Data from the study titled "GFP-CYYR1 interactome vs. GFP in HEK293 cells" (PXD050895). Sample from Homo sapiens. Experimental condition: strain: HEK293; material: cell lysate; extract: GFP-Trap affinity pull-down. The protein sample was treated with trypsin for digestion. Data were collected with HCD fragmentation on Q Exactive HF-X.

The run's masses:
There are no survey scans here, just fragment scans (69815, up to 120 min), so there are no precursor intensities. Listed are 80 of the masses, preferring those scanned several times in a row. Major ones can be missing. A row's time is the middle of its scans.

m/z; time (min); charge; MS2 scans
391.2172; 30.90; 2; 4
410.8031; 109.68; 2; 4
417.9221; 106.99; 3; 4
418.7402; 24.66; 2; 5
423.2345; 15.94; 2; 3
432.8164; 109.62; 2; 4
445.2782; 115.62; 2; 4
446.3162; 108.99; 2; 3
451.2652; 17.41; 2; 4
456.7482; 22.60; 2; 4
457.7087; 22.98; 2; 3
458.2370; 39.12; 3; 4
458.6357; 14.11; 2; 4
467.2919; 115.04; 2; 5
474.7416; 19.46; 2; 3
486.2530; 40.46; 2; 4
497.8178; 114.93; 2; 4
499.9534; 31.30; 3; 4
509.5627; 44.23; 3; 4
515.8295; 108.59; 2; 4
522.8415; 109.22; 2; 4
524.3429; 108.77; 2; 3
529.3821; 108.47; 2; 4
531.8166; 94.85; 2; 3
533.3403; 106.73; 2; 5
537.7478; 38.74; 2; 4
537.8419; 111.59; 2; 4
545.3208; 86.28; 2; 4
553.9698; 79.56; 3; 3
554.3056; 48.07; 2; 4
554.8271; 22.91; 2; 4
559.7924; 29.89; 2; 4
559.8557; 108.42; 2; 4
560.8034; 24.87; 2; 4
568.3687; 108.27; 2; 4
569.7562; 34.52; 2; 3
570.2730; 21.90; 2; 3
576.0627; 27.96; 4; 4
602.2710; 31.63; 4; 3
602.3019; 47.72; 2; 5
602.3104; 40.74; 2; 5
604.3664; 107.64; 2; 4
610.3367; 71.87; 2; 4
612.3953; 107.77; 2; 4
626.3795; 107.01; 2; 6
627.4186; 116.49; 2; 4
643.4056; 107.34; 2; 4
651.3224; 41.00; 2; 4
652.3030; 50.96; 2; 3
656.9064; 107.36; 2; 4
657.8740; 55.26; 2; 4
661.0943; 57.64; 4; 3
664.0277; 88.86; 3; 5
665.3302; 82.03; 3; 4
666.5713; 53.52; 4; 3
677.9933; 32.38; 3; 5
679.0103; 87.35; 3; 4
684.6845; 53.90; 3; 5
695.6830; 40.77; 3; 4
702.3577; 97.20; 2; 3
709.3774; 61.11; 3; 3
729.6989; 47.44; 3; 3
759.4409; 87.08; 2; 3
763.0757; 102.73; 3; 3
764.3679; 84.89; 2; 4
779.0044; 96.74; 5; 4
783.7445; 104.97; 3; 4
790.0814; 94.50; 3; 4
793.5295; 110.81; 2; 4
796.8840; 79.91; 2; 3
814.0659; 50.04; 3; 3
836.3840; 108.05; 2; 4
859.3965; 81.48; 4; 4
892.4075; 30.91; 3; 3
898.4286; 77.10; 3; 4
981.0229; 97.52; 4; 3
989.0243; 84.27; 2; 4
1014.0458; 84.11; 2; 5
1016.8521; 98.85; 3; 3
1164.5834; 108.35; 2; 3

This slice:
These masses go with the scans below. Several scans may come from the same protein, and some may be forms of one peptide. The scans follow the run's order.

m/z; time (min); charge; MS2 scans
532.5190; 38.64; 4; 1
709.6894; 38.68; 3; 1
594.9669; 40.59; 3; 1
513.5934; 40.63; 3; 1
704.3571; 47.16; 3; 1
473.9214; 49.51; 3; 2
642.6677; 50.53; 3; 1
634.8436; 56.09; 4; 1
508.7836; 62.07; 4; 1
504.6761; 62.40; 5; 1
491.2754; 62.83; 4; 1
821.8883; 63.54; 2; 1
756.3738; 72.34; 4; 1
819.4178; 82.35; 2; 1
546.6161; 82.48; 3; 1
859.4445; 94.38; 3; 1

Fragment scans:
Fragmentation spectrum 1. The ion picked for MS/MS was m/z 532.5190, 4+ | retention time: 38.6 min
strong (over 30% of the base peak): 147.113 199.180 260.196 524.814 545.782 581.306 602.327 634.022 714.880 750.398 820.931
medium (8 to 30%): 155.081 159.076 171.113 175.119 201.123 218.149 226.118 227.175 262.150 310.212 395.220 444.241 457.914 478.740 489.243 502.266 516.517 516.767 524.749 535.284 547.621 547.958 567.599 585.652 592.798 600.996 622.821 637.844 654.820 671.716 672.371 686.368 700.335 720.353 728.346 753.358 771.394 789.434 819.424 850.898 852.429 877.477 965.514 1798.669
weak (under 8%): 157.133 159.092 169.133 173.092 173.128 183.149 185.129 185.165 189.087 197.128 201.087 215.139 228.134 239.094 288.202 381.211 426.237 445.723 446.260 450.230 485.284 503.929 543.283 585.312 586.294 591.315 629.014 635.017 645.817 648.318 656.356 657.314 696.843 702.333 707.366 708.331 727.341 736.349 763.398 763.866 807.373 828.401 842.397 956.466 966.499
Explained peaks: 147.113 (y1); 173.092 (b3^2); 189.087 (a2); 201.123 (y2-17); 218.149 (y2); 381.211 (y3); 426.237 (b4-18); 444.241 (b4); 489.243 (y8^2); 516.517 (parent-64^4); 516.767 (parent-64^4 13C); 581.306 (y10^2); 591.315 (b5); 622.821 (y11-64^2); 645.817 (y11-18^2); 654.820 (y11^2); 720.353 (b6); 753.358 (b13-17^2); 819.424 (b7)
Likeliest peptide: TDKVFEVM[+15.9949]LATDRSHYAK - near certain

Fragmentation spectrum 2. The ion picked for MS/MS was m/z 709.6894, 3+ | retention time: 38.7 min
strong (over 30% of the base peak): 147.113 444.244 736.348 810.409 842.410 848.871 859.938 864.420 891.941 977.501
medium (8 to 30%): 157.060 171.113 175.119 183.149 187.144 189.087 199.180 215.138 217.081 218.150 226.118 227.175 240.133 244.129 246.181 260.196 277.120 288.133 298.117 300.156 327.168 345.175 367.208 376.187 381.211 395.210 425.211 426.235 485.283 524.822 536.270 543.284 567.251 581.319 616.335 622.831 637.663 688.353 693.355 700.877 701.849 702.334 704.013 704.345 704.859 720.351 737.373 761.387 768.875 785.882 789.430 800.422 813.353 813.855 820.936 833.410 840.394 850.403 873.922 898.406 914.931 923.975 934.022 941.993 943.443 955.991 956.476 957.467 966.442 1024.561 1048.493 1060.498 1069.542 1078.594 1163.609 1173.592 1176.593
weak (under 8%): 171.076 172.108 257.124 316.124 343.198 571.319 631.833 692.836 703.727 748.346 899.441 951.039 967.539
Same neutral mass as scan 1, at another charge and at about the same time. The peaks in common include that scan's b4, b6, y1, y2 and y3.
Explained peaks: 147.113 (y1); 189.087 (a2); 217.081 (b2); 218.150 (y2); 327.168 (b3-18); 343.198 (DKV internal); 345.175 (b3); 376.187 (VFE internal); 381.211 (y3); 426.235 (b4-18); 444.244 (b4); 637.663 (y16^3); 688.353 (parent-64^3); 702.334 (b6-18); 704.013 (parent-17^3); 704.345 (y12^2); 720.351 (b6); 768.875 (y13^2); 810.409 (y14-64^2); 833.410 (y14-18^2); 842.410 (y14^2); 859.938 (y15-64^2); 873.922 (b15^2); 891.941 (y15^2); 955.991 (y16^2); 966.442 (b8)
Likeliest peptide: TDKVFEVM[+15.9949]LATDRSHYAK - near certain

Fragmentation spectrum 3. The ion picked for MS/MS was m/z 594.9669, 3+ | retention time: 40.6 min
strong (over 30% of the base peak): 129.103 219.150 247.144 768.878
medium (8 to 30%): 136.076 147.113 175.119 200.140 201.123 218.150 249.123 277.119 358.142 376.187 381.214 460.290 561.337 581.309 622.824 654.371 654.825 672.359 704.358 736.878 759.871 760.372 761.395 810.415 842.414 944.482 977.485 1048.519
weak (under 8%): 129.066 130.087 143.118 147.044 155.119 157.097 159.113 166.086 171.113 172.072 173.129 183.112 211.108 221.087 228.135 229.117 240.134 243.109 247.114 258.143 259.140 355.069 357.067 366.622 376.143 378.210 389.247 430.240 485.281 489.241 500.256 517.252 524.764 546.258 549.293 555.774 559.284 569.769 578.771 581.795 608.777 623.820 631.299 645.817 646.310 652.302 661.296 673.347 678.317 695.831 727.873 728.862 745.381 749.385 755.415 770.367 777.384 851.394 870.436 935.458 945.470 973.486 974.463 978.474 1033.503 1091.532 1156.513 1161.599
Compared with scan 2, the neutral mass is about 344.17 Da lighter. Recurring here: that scan's y1, y2, y3, y12^2, y13^2 and y14^2. Shifted by that mass: scan 2's b6 to 376.187 (b3 here).
Explained peaks: 129.103 (y1-18); 130.087 (y1-17); 136.076 (Imm-Y); 147.113 (y1); 200.140 (y2-18); 201.123 (y2-17); 211.108 (EV-18 internal); 218.150 (y2); 219.150 (a2); 229.117 (EV internal); 247.144 (b2); 249.123 (FE-28 internal); 277.119 (FE internal); 376.187 (b3); 381.214 (y3); 489.241 (y8^2); 524.764 (y9^2); 581.309 (y10^2); 622.824 (y11-64^2); 645.817 (y11-18^2); 646.310 (y11-17^2); 654.825 (y11^2); 672.359 (y12-64^2); 704.358 (y12^2); 736.878 (y13-64^2); 759.871 (y13-18^2); 760.372 (y13-17^2); 768.878 (y13^2); 810.415 (y14-64^2); 842.414 (y14^2); 977.485 (y8); 1048.519 (y9); 1161.599 (y10)
Likeliest peptide: VFEVM[+15.9949]LATDRSHYAK - near certain

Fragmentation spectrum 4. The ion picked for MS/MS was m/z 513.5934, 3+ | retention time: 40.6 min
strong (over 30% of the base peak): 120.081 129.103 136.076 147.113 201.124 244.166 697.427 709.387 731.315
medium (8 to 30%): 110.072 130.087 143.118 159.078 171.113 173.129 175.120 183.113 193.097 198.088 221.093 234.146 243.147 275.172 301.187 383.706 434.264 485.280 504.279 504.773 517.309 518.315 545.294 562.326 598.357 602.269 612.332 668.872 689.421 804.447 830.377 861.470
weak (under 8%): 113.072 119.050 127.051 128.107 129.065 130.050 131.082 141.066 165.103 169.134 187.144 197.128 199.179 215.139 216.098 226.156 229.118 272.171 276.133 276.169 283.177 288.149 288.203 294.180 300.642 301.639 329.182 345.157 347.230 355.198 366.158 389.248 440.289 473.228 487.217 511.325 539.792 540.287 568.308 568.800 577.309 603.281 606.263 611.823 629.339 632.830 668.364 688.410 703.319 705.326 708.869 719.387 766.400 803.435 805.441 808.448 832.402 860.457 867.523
Explained peaks: 120.081 (Imm-F); 129.103 (y1-18); 130.087 (y1-17); 147.113 (y1); 234.146 (y2); 288.149 (b2); 301.639 (b5^2); 347.230 (y3); 355.198 (y6^2); 366.158 (b6^2); 434.264 (y4); 473.228 (b4); 545.294 (y5-17); 562.326 (y5); 602.269 (b5); 703.319 (a6); 709.387 (y6); 731.315 (b6); 808.448 (y7); 830.377 (b7)
Likeliest peptide: MRQGEEVFQSLSK - near certain
Apparently also in the isolation window: GTGIVSAPVPK/2 at m/z 513.30, with 159.078 (b2); 216.098 (b3); 244.166 (y2); 329.182 (b4); 440.289 (y4); 511.325 (y5); 598.357 (y6); 697.427 (y7); 867.523 (y9)

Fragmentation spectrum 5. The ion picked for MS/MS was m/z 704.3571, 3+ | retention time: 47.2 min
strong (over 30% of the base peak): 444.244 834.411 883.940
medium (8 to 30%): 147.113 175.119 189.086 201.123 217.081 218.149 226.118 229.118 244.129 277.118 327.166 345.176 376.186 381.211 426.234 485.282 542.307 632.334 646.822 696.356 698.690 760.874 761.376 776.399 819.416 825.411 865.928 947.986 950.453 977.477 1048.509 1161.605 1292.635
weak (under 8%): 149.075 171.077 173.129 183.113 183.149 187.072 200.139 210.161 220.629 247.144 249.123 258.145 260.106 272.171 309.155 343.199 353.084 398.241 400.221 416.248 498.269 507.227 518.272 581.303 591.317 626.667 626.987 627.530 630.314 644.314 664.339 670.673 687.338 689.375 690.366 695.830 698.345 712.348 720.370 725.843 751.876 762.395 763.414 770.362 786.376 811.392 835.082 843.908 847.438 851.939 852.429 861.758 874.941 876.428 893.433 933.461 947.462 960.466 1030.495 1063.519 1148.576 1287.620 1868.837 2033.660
Against scan 2, this peptide measures about 16.00 Da lighter. Shared peaks include that scan's b2, b3, b4, y1, y2 and y3. Shifted by that mass, divided by the ion's charge: that scan's b8 to 950.453, b15^2 to 865.928, y12^2 to 696.356, y13^2 to 760.874, y14^2 to 834.411.
Explained peaks: 147.113 (y1); 189.086 (a2); 200.139 (y2-18); 201.123 (y2-17); 217.081 (b2); 218.149 (y2); 229.118 (EV internal); 244.129 (DK internal); 247.144 (VF internal); 249.123 (FE-28 internal); 277.118 (FE internal); 327.166 (b3-18); 343.199 (DKV internal); 345.176 (b3); 376.186 (VFE internal); 381.211 (y3); 416.248 (a4); 426.234 (b4-18); 444.244 (b4); 507.227 (FEVM internal); 518.272 (y4); 581.303 (y10^2); 591.317 (b5); 632.334 (y16^3); 646.822 (y11^2); 670.673 (y17^3); 696.356 (y12^2); 698.345 (parent-18^3); 698.690 (parent-17^3); 751.876 (y13-18^2); 760.874 (y13^2); 761.376 (y13^2 13C); 819.416 (b7); 825.411 (y14-18^2); 834.411 (y14^2); 865.928 (b15^2); 874.941 (y15-18^2); 876.428 (y7); 883.940 (y15^2); 947.462 (b16^2); 947.986 (y16^2); 950.453 (b8); 977.477 (y8); 1030.495 (y9-18); 1048.509 (y9); 1161.605 (y10); 1292.635 (y11)
Likeliest peptide: TDKVFEVMLATDRSHYAK - near certain

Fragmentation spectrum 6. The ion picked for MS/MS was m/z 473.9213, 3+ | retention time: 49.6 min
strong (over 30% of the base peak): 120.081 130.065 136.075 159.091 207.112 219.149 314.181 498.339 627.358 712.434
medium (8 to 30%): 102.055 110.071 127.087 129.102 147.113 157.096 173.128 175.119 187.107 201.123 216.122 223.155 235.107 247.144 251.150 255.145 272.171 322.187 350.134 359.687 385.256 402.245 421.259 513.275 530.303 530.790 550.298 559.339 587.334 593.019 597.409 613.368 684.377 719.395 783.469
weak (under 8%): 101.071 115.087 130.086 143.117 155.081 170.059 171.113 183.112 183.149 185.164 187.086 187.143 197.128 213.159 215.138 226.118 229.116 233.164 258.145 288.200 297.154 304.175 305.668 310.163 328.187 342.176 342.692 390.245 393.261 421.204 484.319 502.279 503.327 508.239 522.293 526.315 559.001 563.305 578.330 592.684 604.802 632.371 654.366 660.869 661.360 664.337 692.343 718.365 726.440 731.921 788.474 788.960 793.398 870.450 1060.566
Explained peaks: 101.071 (Imm-Q); 102.055 (Imm-E); 110.071 (Imm-H); 159.091 (Imm-W); 175.119 (y1); 223.155 (a2); 251.150 (b2); 288.200 (y2); 304.175 (b3-18); 305.668 (y5-17^2); 314.181 (y5^2); 322.187 (b3); 342.692 (y6^2); 359.687 (b6-18^2); 393.261 (a4); 402.245 (y3); 421.259 (b4); 513.275 (y4-17); 530.303 (y4); 550.298 (b5); 627.358 (y5); 684.377 (y6); 718.365 (b6-18); 793.398 (b7); 870.450 (y7)
Likeliest peptide: HLAVEWGPQNIR - near certain
Apparently also in the isolation window: YADVIIPR/2 at m/z 473.77, with 235.107 (b2); 272.171 (y2); 350.134 (b3); 385.256 (y3); 498.339 (y4); 597.409 (y5); 712.434 (y6); 783.469 (y7)

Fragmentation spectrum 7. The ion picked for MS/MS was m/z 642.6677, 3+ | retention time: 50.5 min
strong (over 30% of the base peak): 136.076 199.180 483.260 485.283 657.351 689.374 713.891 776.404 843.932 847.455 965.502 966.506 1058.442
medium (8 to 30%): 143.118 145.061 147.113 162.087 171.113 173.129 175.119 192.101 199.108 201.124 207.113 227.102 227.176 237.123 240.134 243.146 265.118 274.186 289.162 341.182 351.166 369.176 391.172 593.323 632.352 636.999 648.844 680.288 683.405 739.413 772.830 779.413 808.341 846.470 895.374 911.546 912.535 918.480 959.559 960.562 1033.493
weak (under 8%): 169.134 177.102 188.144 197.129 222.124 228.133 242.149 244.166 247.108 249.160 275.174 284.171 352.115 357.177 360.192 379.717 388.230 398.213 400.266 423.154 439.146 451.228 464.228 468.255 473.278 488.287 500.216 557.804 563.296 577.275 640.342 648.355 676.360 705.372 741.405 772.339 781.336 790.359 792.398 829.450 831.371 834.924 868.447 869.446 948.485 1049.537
Explained peaks: 175.119 (y1); 222.124 (b2-18); 240.134 (b2); 274.186 (y2); 341.182 (a3); 351.166 (b3-18); 357.177 (QLD internal); 369.176 (b3); 379.717 (y6^2); 473.278 (y4); 500.216 (b4); 557.804 (y9^2); 593.323 (y10^2); 648.844 (y11-17^2); 657.351 (y11^2); 705.372 (y12-17^2); 713.891 (y12^2); 741.405 (y6-17); 779.413 (y13^2); 834.924 (y14-18^2); 843.932 (y14^2)
Likeliest peptide: [-17.0265]-QKEMLQAQLDREAQVR - near certain
Apparently also in the isolation window: ILYSQCGDVMR/2 at m/z 642.81, with 227.176 (b2); 577.275 (y5); 680.288 (y6); 808.341 (y7); 895.374 (y8); 1058.442 (y9)

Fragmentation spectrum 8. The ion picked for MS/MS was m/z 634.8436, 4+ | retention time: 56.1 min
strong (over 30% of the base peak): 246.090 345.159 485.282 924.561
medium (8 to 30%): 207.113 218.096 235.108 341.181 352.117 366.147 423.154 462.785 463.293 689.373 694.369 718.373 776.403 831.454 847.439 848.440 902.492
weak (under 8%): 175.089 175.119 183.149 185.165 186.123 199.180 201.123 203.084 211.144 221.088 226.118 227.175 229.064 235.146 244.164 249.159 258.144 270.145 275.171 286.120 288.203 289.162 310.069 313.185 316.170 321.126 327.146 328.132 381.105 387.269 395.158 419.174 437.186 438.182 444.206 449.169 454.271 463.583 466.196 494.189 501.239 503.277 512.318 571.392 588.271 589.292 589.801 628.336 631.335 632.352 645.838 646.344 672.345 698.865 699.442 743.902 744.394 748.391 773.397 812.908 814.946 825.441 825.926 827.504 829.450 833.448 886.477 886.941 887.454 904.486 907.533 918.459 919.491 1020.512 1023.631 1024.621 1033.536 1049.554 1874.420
Explained peaks: 175.119 (y1); 589.292 (y9^2); 645.838 (y10^2); 646.344 (y10^2 13C); 689.373 (y17^3); 694.369 (y11^2); 743.902 (y12^2); 773.397 (b7); 825.441 (y13^2); 886.477 (b8); 1033.536 (y17^2); 1049.554 (b9)
Likeliest peptide: MKPLM[+15.9949]GVIYVPLTDKEKQWSR via the M+1 peak - toss-up

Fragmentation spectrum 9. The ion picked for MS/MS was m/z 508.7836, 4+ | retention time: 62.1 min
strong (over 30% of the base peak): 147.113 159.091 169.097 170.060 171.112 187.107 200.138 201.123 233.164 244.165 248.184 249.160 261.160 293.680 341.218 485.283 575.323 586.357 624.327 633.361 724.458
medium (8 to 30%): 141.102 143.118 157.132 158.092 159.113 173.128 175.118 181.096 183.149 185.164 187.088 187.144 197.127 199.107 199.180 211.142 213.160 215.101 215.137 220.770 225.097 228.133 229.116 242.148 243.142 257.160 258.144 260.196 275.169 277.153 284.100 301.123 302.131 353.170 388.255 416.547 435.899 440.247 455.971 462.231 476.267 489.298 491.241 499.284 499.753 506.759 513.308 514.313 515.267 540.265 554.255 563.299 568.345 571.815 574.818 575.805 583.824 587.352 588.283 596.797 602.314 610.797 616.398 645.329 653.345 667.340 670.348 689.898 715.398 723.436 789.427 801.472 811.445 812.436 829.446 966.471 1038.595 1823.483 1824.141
Explained peaks: 147.113 (y1); 249.160 (a2); 257.160 (y2-18); 258.144 (y2-17); 275.169 (y2); 277.153 (b2); 293.680 (y5^2); 341.218 (y6-18^2); 388.255 (y3); 440.247 (PTIQ internal); 489.298 (y4); 515.267 (b13^3); 554.255 (b9^2); 568.345 (y5-18); 586.357 (y5); 588.283 (b5); 610.797 (b10^2); 667.340 (b11^2)
Likeliest peptide: YLSHSEFKDLILPTIQK - near certain

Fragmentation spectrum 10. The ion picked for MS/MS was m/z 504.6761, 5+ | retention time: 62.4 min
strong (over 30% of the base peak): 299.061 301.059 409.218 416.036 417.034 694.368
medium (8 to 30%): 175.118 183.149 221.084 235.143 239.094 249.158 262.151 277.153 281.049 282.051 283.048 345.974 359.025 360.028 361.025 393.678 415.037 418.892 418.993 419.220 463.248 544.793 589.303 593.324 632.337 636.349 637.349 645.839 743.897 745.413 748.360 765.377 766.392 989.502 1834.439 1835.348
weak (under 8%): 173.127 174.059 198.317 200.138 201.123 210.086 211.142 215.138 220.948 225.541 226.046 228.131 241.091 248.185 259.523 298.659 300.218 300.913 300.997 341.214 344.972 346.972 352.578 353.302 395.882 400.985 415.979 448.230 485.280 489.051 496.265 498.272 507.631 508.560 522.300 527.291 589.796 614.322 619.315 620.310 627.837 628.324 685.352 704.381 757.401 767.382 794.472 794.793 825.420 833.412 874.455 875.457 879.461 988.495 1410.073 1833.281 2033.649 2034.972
Explained peaks: 175.118 (y1); 262.151 (y2); 448.230 (y3); 463.248 (y11^3); 496.265 (y12^3); 589.303 (y9^2); 645.839 (y10^2); 685.352 (y11-18^2); 694.368 (y11^2); 704.381 (y5); 743.897 (y12^2); 757.401 (b7); 825.420 (y13^2); 833.412 (y6)
Likeliest peptide: MKPLMGVIYVPLTDKEKQWSR - very likely
Apparently also in the isolation window: RSLTSSLENIFSR/3 at m/z 503.94, with 409.218 (y3); 522.300 (y4); 632.337 (b6); 745.413 (b7); 874.455 (b8); 988.495 (b9)

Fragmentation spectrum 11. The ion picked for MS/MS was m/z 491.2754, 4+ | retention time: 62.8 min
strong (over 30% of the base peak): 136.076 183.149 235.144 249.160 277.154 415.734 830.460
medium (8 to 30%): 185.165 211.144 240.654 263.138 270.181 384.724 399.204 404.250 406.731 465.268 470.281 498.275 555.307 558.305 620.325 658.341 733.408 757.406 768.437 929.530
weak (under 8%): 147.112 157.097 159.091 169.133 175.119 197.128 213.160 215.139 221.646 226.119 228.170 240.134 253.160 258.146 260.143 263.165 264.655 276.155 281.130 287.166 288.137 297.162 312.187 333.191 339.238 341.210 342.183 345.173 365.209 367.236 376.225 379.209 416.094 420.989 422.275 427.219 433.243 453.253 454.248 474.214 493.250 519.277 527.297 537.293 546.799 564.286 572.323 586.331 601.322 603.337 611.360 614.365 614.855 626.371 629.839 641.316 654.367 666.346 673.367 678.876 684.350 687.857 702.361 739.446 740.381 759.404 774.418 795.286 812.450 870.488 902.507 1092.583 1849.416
Against scan 10, this peptide measures about 557.27 Da lighter. The peaks in common include scan 10's b7. Moved by the same mass, divided by the ion's charge: that scan's y5 to 147.112 (y1 here), y11^2 to 415.734 (y7^2 here), y12^2 to 465.268 (y8^2 here).
Explained peaks: 136.076 (Imm-Y); 147.112 (y1); 157.097 (GV internal); 169.133 (VP-28 internal); 183.149 (PL-28 internal); 185.165 (VI-28 internal); 197.128 (VP internal); 211.144 (PL internal); 213.160 (VI internal); 215.139 (LT internal); 235.144 (YV-28 internal); 249.160 (IY-28 internal); 258.146 (y2-18); 260.143 (b2); 263.138 (YV internal); 270.181 (GVI internal); 276.155 (y2); 277.154 (IY internal); 288.137 (MGV internal); 339.238 (KPL internal); 342.183 (PLM internal); 376.225 (VIY internal); 379.209 (b7^2); 399.204 (PLMG internal); 404.250 (y3); 406.731 (y7-18^2); 415.734 (y7^2); 427.219 (PLTD internal); 433.243 (GVIY internal); 453.253 (b4-17); 465.268 (y8^2); 470.281 (b4); 498.275 (y13^3); 519.277 (y4); 546.799 (y9^2); 558.305 (b10-17^2); 601.322 (b5); 603.337 (y10^2); 611.360 (PLMGVI internal); 620.325 (y5); 641.316 (b6-17); 658.341 (b6); 733.408 (y6); 740.381 (b7-17); 757.406 (b7); 812.450 (y7-18); 830.460 (y7); 870.488 (b8); 929.530 (y8); 1092.583 (y9)
Likeliest peptide: MKPLMGVIYVPLTDKEK - near certain

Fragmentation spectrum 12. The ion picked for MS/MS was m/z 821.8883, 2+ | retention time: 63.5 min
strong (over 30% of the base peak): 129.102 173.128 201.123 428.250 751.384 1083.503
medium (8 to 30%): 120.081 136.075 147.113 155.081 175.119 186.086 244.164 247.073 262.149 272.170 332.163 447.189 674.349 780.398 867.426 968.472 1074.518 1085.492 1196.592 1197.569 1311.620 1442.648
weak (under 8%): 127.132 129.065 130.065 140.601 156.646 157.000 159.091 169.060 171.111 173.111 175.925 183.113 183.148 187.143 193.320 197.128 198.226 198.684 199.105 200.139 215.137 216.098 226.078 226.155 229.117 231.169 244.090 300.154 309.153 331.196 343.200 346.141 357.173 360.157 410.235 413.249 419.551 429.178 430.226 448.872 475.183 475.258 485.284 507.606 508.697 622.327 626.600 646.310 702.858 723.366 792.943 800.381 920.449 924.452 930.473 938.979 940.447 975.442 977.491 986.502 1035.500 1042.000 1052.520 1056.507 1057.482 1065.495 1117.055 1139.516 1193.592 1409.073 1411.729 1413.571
Explained peaks: 120.081 (Imm-F); 173.128 (a2); 175.119 (y1); 183.113 (b2-18); 201.123 (b2); 229.117 (DI internal); 247.073 (MD internal); 262.149 (y2); 332.163 (b3); 346.141 (VMD internal); 360.157 (MDI internal); 429.178 (b4-18); 447.189 (b4); 475.183 (MDID internal); 475.258 (y4); 622.327 (y5); 723.366 (y6); 780.398 (y7); 867.426 (y8); 968.472 (y9); 1065.495 (y10-18); 1083.503 (y10); 1196.592 (y11); 1311.620 (y12); 1442.648 (y13)
Likeliest peptide: TVMDIDTSGTFNVSR - near certain

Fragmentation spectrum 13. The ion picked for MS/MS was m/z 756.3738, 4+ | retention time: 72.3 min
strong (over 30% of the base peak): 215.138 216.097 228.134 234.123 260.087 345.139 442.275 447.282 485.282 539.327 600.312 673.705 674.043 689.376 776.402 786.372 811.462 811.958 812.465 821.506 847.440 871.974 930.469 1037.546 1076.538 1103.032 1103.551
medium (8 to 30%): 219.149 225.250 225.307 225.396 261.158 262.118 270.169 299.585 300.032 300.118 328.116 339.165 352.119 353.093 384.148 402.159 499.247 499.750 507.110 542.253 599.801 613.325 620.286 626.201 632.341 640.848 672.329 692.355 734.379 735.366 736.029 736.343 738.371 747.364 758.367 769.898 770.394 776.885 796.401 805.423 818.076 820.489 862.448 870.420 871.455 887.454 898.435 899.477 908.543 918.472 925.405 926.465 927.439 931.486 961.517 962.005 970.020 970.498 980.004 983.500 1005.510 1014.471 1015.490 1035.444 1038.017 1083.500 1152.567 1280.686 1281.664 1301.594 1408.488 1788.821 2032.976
Explained peaks: 216.097 (b2); 328.116 (b3-17); 345.139 (b3); 620.286 (y5); 632.341 (y11-17^2); 640.848 (y11^2); 870.420 (y7); 930.469 (y16^2); 980.004 (y17^2); 983.500 (y8); 1037.546 (y18^2); 1103.032 (y19^2); 1152.567 (y20^2); 1280.686 (y11)
Likeliest peptide: SQELNFVMDVNSSKYPSLLLHSQEEK - very likely

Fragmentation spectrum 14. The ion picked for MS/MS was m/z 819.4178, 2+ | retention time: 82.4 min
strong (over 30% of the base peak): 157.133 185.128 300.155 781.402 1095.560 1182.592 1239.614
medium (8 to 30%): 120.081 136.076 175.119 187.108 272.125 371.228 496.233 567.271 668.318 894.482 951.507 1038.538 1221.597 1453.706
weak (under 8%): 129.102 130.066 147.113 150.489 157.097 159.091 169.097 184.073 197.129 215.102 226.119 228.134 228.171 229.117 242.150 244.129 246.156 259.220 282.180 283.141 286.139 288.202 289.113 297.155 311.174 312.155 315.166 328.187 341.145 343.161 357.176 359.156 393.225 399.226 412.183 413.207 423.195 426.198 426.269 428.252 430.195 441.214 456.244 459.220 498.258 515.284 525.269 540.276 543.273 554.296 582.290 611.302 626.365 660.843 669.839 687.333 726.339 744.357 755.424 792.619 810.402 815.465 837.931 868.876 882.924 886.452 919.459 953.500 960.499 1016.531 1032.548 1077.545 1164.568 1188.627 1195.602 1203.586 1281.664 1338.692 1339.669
Explained peaks: 120.081 (Imm-F); 129.102 (VG-28 internal); 157.097 (VG internal); 157.133 (a2); 175.119 (y1); 185.128 (b2); 187.108 (DV-28 internal); 215.102 (DV internal); 226.119 (VGS-18 internal); 229.117 (LD internal); 244.129 (VGS internal); 246.156 (y2); 272.125 (DVG internal); 289.113 (GSGS internal); 300.155 (b3); 315.166 (GSGI internal); 328.187 (LDV internal); 359.156 (DVGS internal); 371.228 (a4); 393.225 (y3); 399.226 (b4); 428.252 (a5); 456.244 (b5); 496.233 (y4); 515.284 (a6); 525.269 (b6-18); 543.273 (b6); 567.271 (y5); 582.290 (b7-18); 611.302 (y13-18^2); 660.843 (y14-18^2); 668.318 (y6); 669.839 (y14^2); 687.333 (b8); 726.339 (b9-18); 744.357 (b9); 781.402 (y7); 894.482 (y8); 951.507 (y9); 1038.538 (y10); 1077.545 (y11-18); 1095.560 (y11); 1182.592 (y12); 1221.597 (y13-18); 1239.614 (y13); 1338.692 (y14); 1453.706 (y15)
Likeliest peptide: ALDVGSGSGILTACFAR - near certain
Apparently also in the isolation window: AGLLALMLHQTIQHDPLTTDLR/3 at m/z 819.78, with 242.150 (b3); 288.202 (y2); 426.269 (b5); 815.465 (y7); 1195.602 (y10)

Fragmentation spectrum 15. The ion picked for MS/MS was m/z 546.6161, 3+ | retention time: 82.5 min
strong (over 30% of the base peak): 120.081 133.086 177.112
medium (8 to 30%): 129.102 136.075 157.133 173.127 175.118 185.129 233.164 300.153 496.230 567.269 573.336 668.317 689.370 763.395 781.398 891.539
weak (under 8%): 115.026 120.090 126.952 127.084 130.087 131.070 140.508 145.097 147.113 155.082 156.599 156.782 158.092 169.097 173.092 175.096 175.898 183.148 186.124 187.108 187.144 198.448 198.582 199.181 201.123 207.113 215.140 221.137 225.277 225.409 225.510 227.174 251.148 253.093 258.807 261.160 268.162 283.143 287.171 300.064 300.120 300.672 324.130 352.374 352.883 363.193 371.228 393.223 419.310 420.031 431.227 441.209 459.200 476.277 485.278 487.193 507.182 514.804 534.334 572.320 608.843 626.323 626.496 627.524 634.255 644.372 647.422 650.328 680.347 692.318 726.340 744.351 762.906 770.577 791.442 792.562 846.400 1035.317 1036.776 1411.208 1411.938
Same neutral mass as scan 14, in a different charge state and at about the same time. The peaks in common include scan 14's b3, b9, y1, y3, y4, y5, y6 and y7.
Explained peaks: 120.081 (Imm-F); 157.133 (a2); 158.092 (y1-17); 175.118 (y1); 185.129 (b2); 300.153 (b3); 371.228 (SGIL internal); 393.223 (y3); 496.230 (y4); 567.269 (y5); 668.317 (y6); 726.340 (b9-18); 744.351 (b9); 763.395 (y7-18); 781.398 (y7)
Likeliest peptide: ALDVGSGSGILTACFAR - near certain

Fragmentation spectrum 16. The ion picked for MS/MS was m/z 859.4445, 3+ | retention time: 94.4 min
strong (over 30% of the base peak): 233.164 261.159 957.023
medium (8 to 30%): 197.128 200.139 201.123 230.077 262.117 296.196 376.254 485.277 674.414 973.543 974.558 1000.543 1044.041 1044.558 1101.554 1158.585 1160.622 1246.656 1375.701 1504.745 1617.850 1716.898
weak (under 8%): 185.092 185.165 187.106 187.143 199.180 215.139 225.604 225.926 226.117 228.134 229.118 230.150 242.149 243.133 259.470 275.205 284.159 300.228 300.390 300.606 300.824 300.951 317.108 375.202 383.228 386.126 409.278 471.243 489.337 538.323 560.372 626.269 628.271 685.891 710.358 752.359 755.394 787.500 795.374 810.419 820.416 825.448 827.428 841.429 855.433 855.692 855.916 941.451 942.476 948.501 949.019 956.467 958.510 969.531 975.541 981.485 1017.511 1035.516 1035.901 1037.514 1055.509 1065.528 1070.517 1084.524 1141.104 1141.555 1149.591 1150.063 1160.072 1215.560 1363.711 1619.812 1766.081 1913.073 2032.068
Explained peaks: 185.092 (SP internal); 187.143 (IT-28 internal); 197.128 (PV internal); 200.139 (LN-28 internal); 215.139 (IT internal); 228.134 (LN internal); 230.077 (ND internal); 230.150 (TK internal); 233.164 (a2); 243.133 (LE internal); 261.159 (b2); 262.117 (FN internal); 275.205 (y2); 284.159 (SPV internal); 296.196 (PVV internal); 317.108 (NDS internal); 375.202 (b3); 376.254 (y3); 383.228 (SPVV internal); 409.278 (PVVL internal); 471.243 (VLEE internal); 489.337 (y4); 538.323 (PVVLE internal); 560.372 (y5); 674.414 (y6); 787.500 (y7); 941.451 (b9-18); 948.501 (y17-17^2); 957.023 (y17^2); 1000.543 (y18^2); 1035.516 (y19-17^2); 1044.041 (y19^2); 1101.554 (y20^2); 1149.591 (y21-18^2); 1150.063 (y21-17^2); 1158.585 (y21^2); 1246.656 (y11); 1375.701 (y12); 1504.745 (y13); 1617.850 (y14); 1716.898 (y15); 1913.073 (y17)
Likeliest peptide: LFNDSSPVVLEESWDALNAITKK - near certain

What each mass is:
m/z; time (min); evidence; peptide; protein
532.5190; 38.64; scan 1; TDKVFEVM[+15.9949]LATDRSHYAK; PCMT1
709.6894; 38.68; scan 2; TDKVFEVM[+15.9949]LATDRSHYAK; PCMT1
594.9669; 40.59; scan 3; VFEVM[+15.9949]LATDRSHYAK; PCMT1
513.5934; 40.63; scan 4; MRQGEEVFQSLSK; GCN1
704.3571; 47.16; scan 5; TDKVFEVMLATDRSHYAK; PCMT1
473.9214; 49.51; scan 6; HLAVEWGPQNIR; DECR2
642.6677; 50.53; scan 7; [-17.0265]-QKEMLQAQLDREAQVR; GCN1
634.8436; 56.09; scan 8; MKPLM[+15.9949]GVIYVPLTDKEKQWSR via the M+1 peak (uncertain); PCMT1, if the peptide is right
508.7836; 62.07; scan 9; YLSHSEFKDLILPTIQK; GCN1
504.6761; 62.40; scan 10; MKPLMGVIYVPLTDKEKQWSR; PCMT1
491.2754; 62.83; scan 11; MKPLMGVIYVPLTDKEK; PCMT1
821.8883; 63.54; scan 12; TVMDIDTSGTFNVSR; DECR2
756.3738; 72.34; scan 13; SQELNFVMDVNSSKYPSLLLHSQEEK; ANKHD1
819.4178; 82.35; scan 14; ALDVGSGSGILTACFAR; PCMT1
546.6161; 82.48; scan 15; ALDVGSGSGILTACFAR; PCMT1
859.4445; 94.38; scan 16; LFNDSSPVVLEESWDALNAITKK; GCN1

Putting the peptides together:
- Scans 1, 2, 3, 5, 10, 11, 14 and 15: 5 peptides of Protein-L-isoaspartate(D-aspartate) O-methyltransferase (PCMT1, P22061). These scans cover residues 25-42, 82-98 and 205-225 of its 227 residues. Scan 8 may belong here too.
- Scans 4, 7, 9 and 16: 4 peptides of Stalled ribosome sensor GCN1 (GCN1, Q92616). These scans cover residues 252-268, 830-845, 2200-2222 and 2622-2634 of its 2671 residues.
- Scans 6 and 12: 2 peptides of Peroxisomal 2,4-dienoyl-CoA reductase [(3E)-enoyl-CoA-producing] (DECR2, Q9NUI1). These scans cover residues 132-146 and 191-202 of its 292 residues.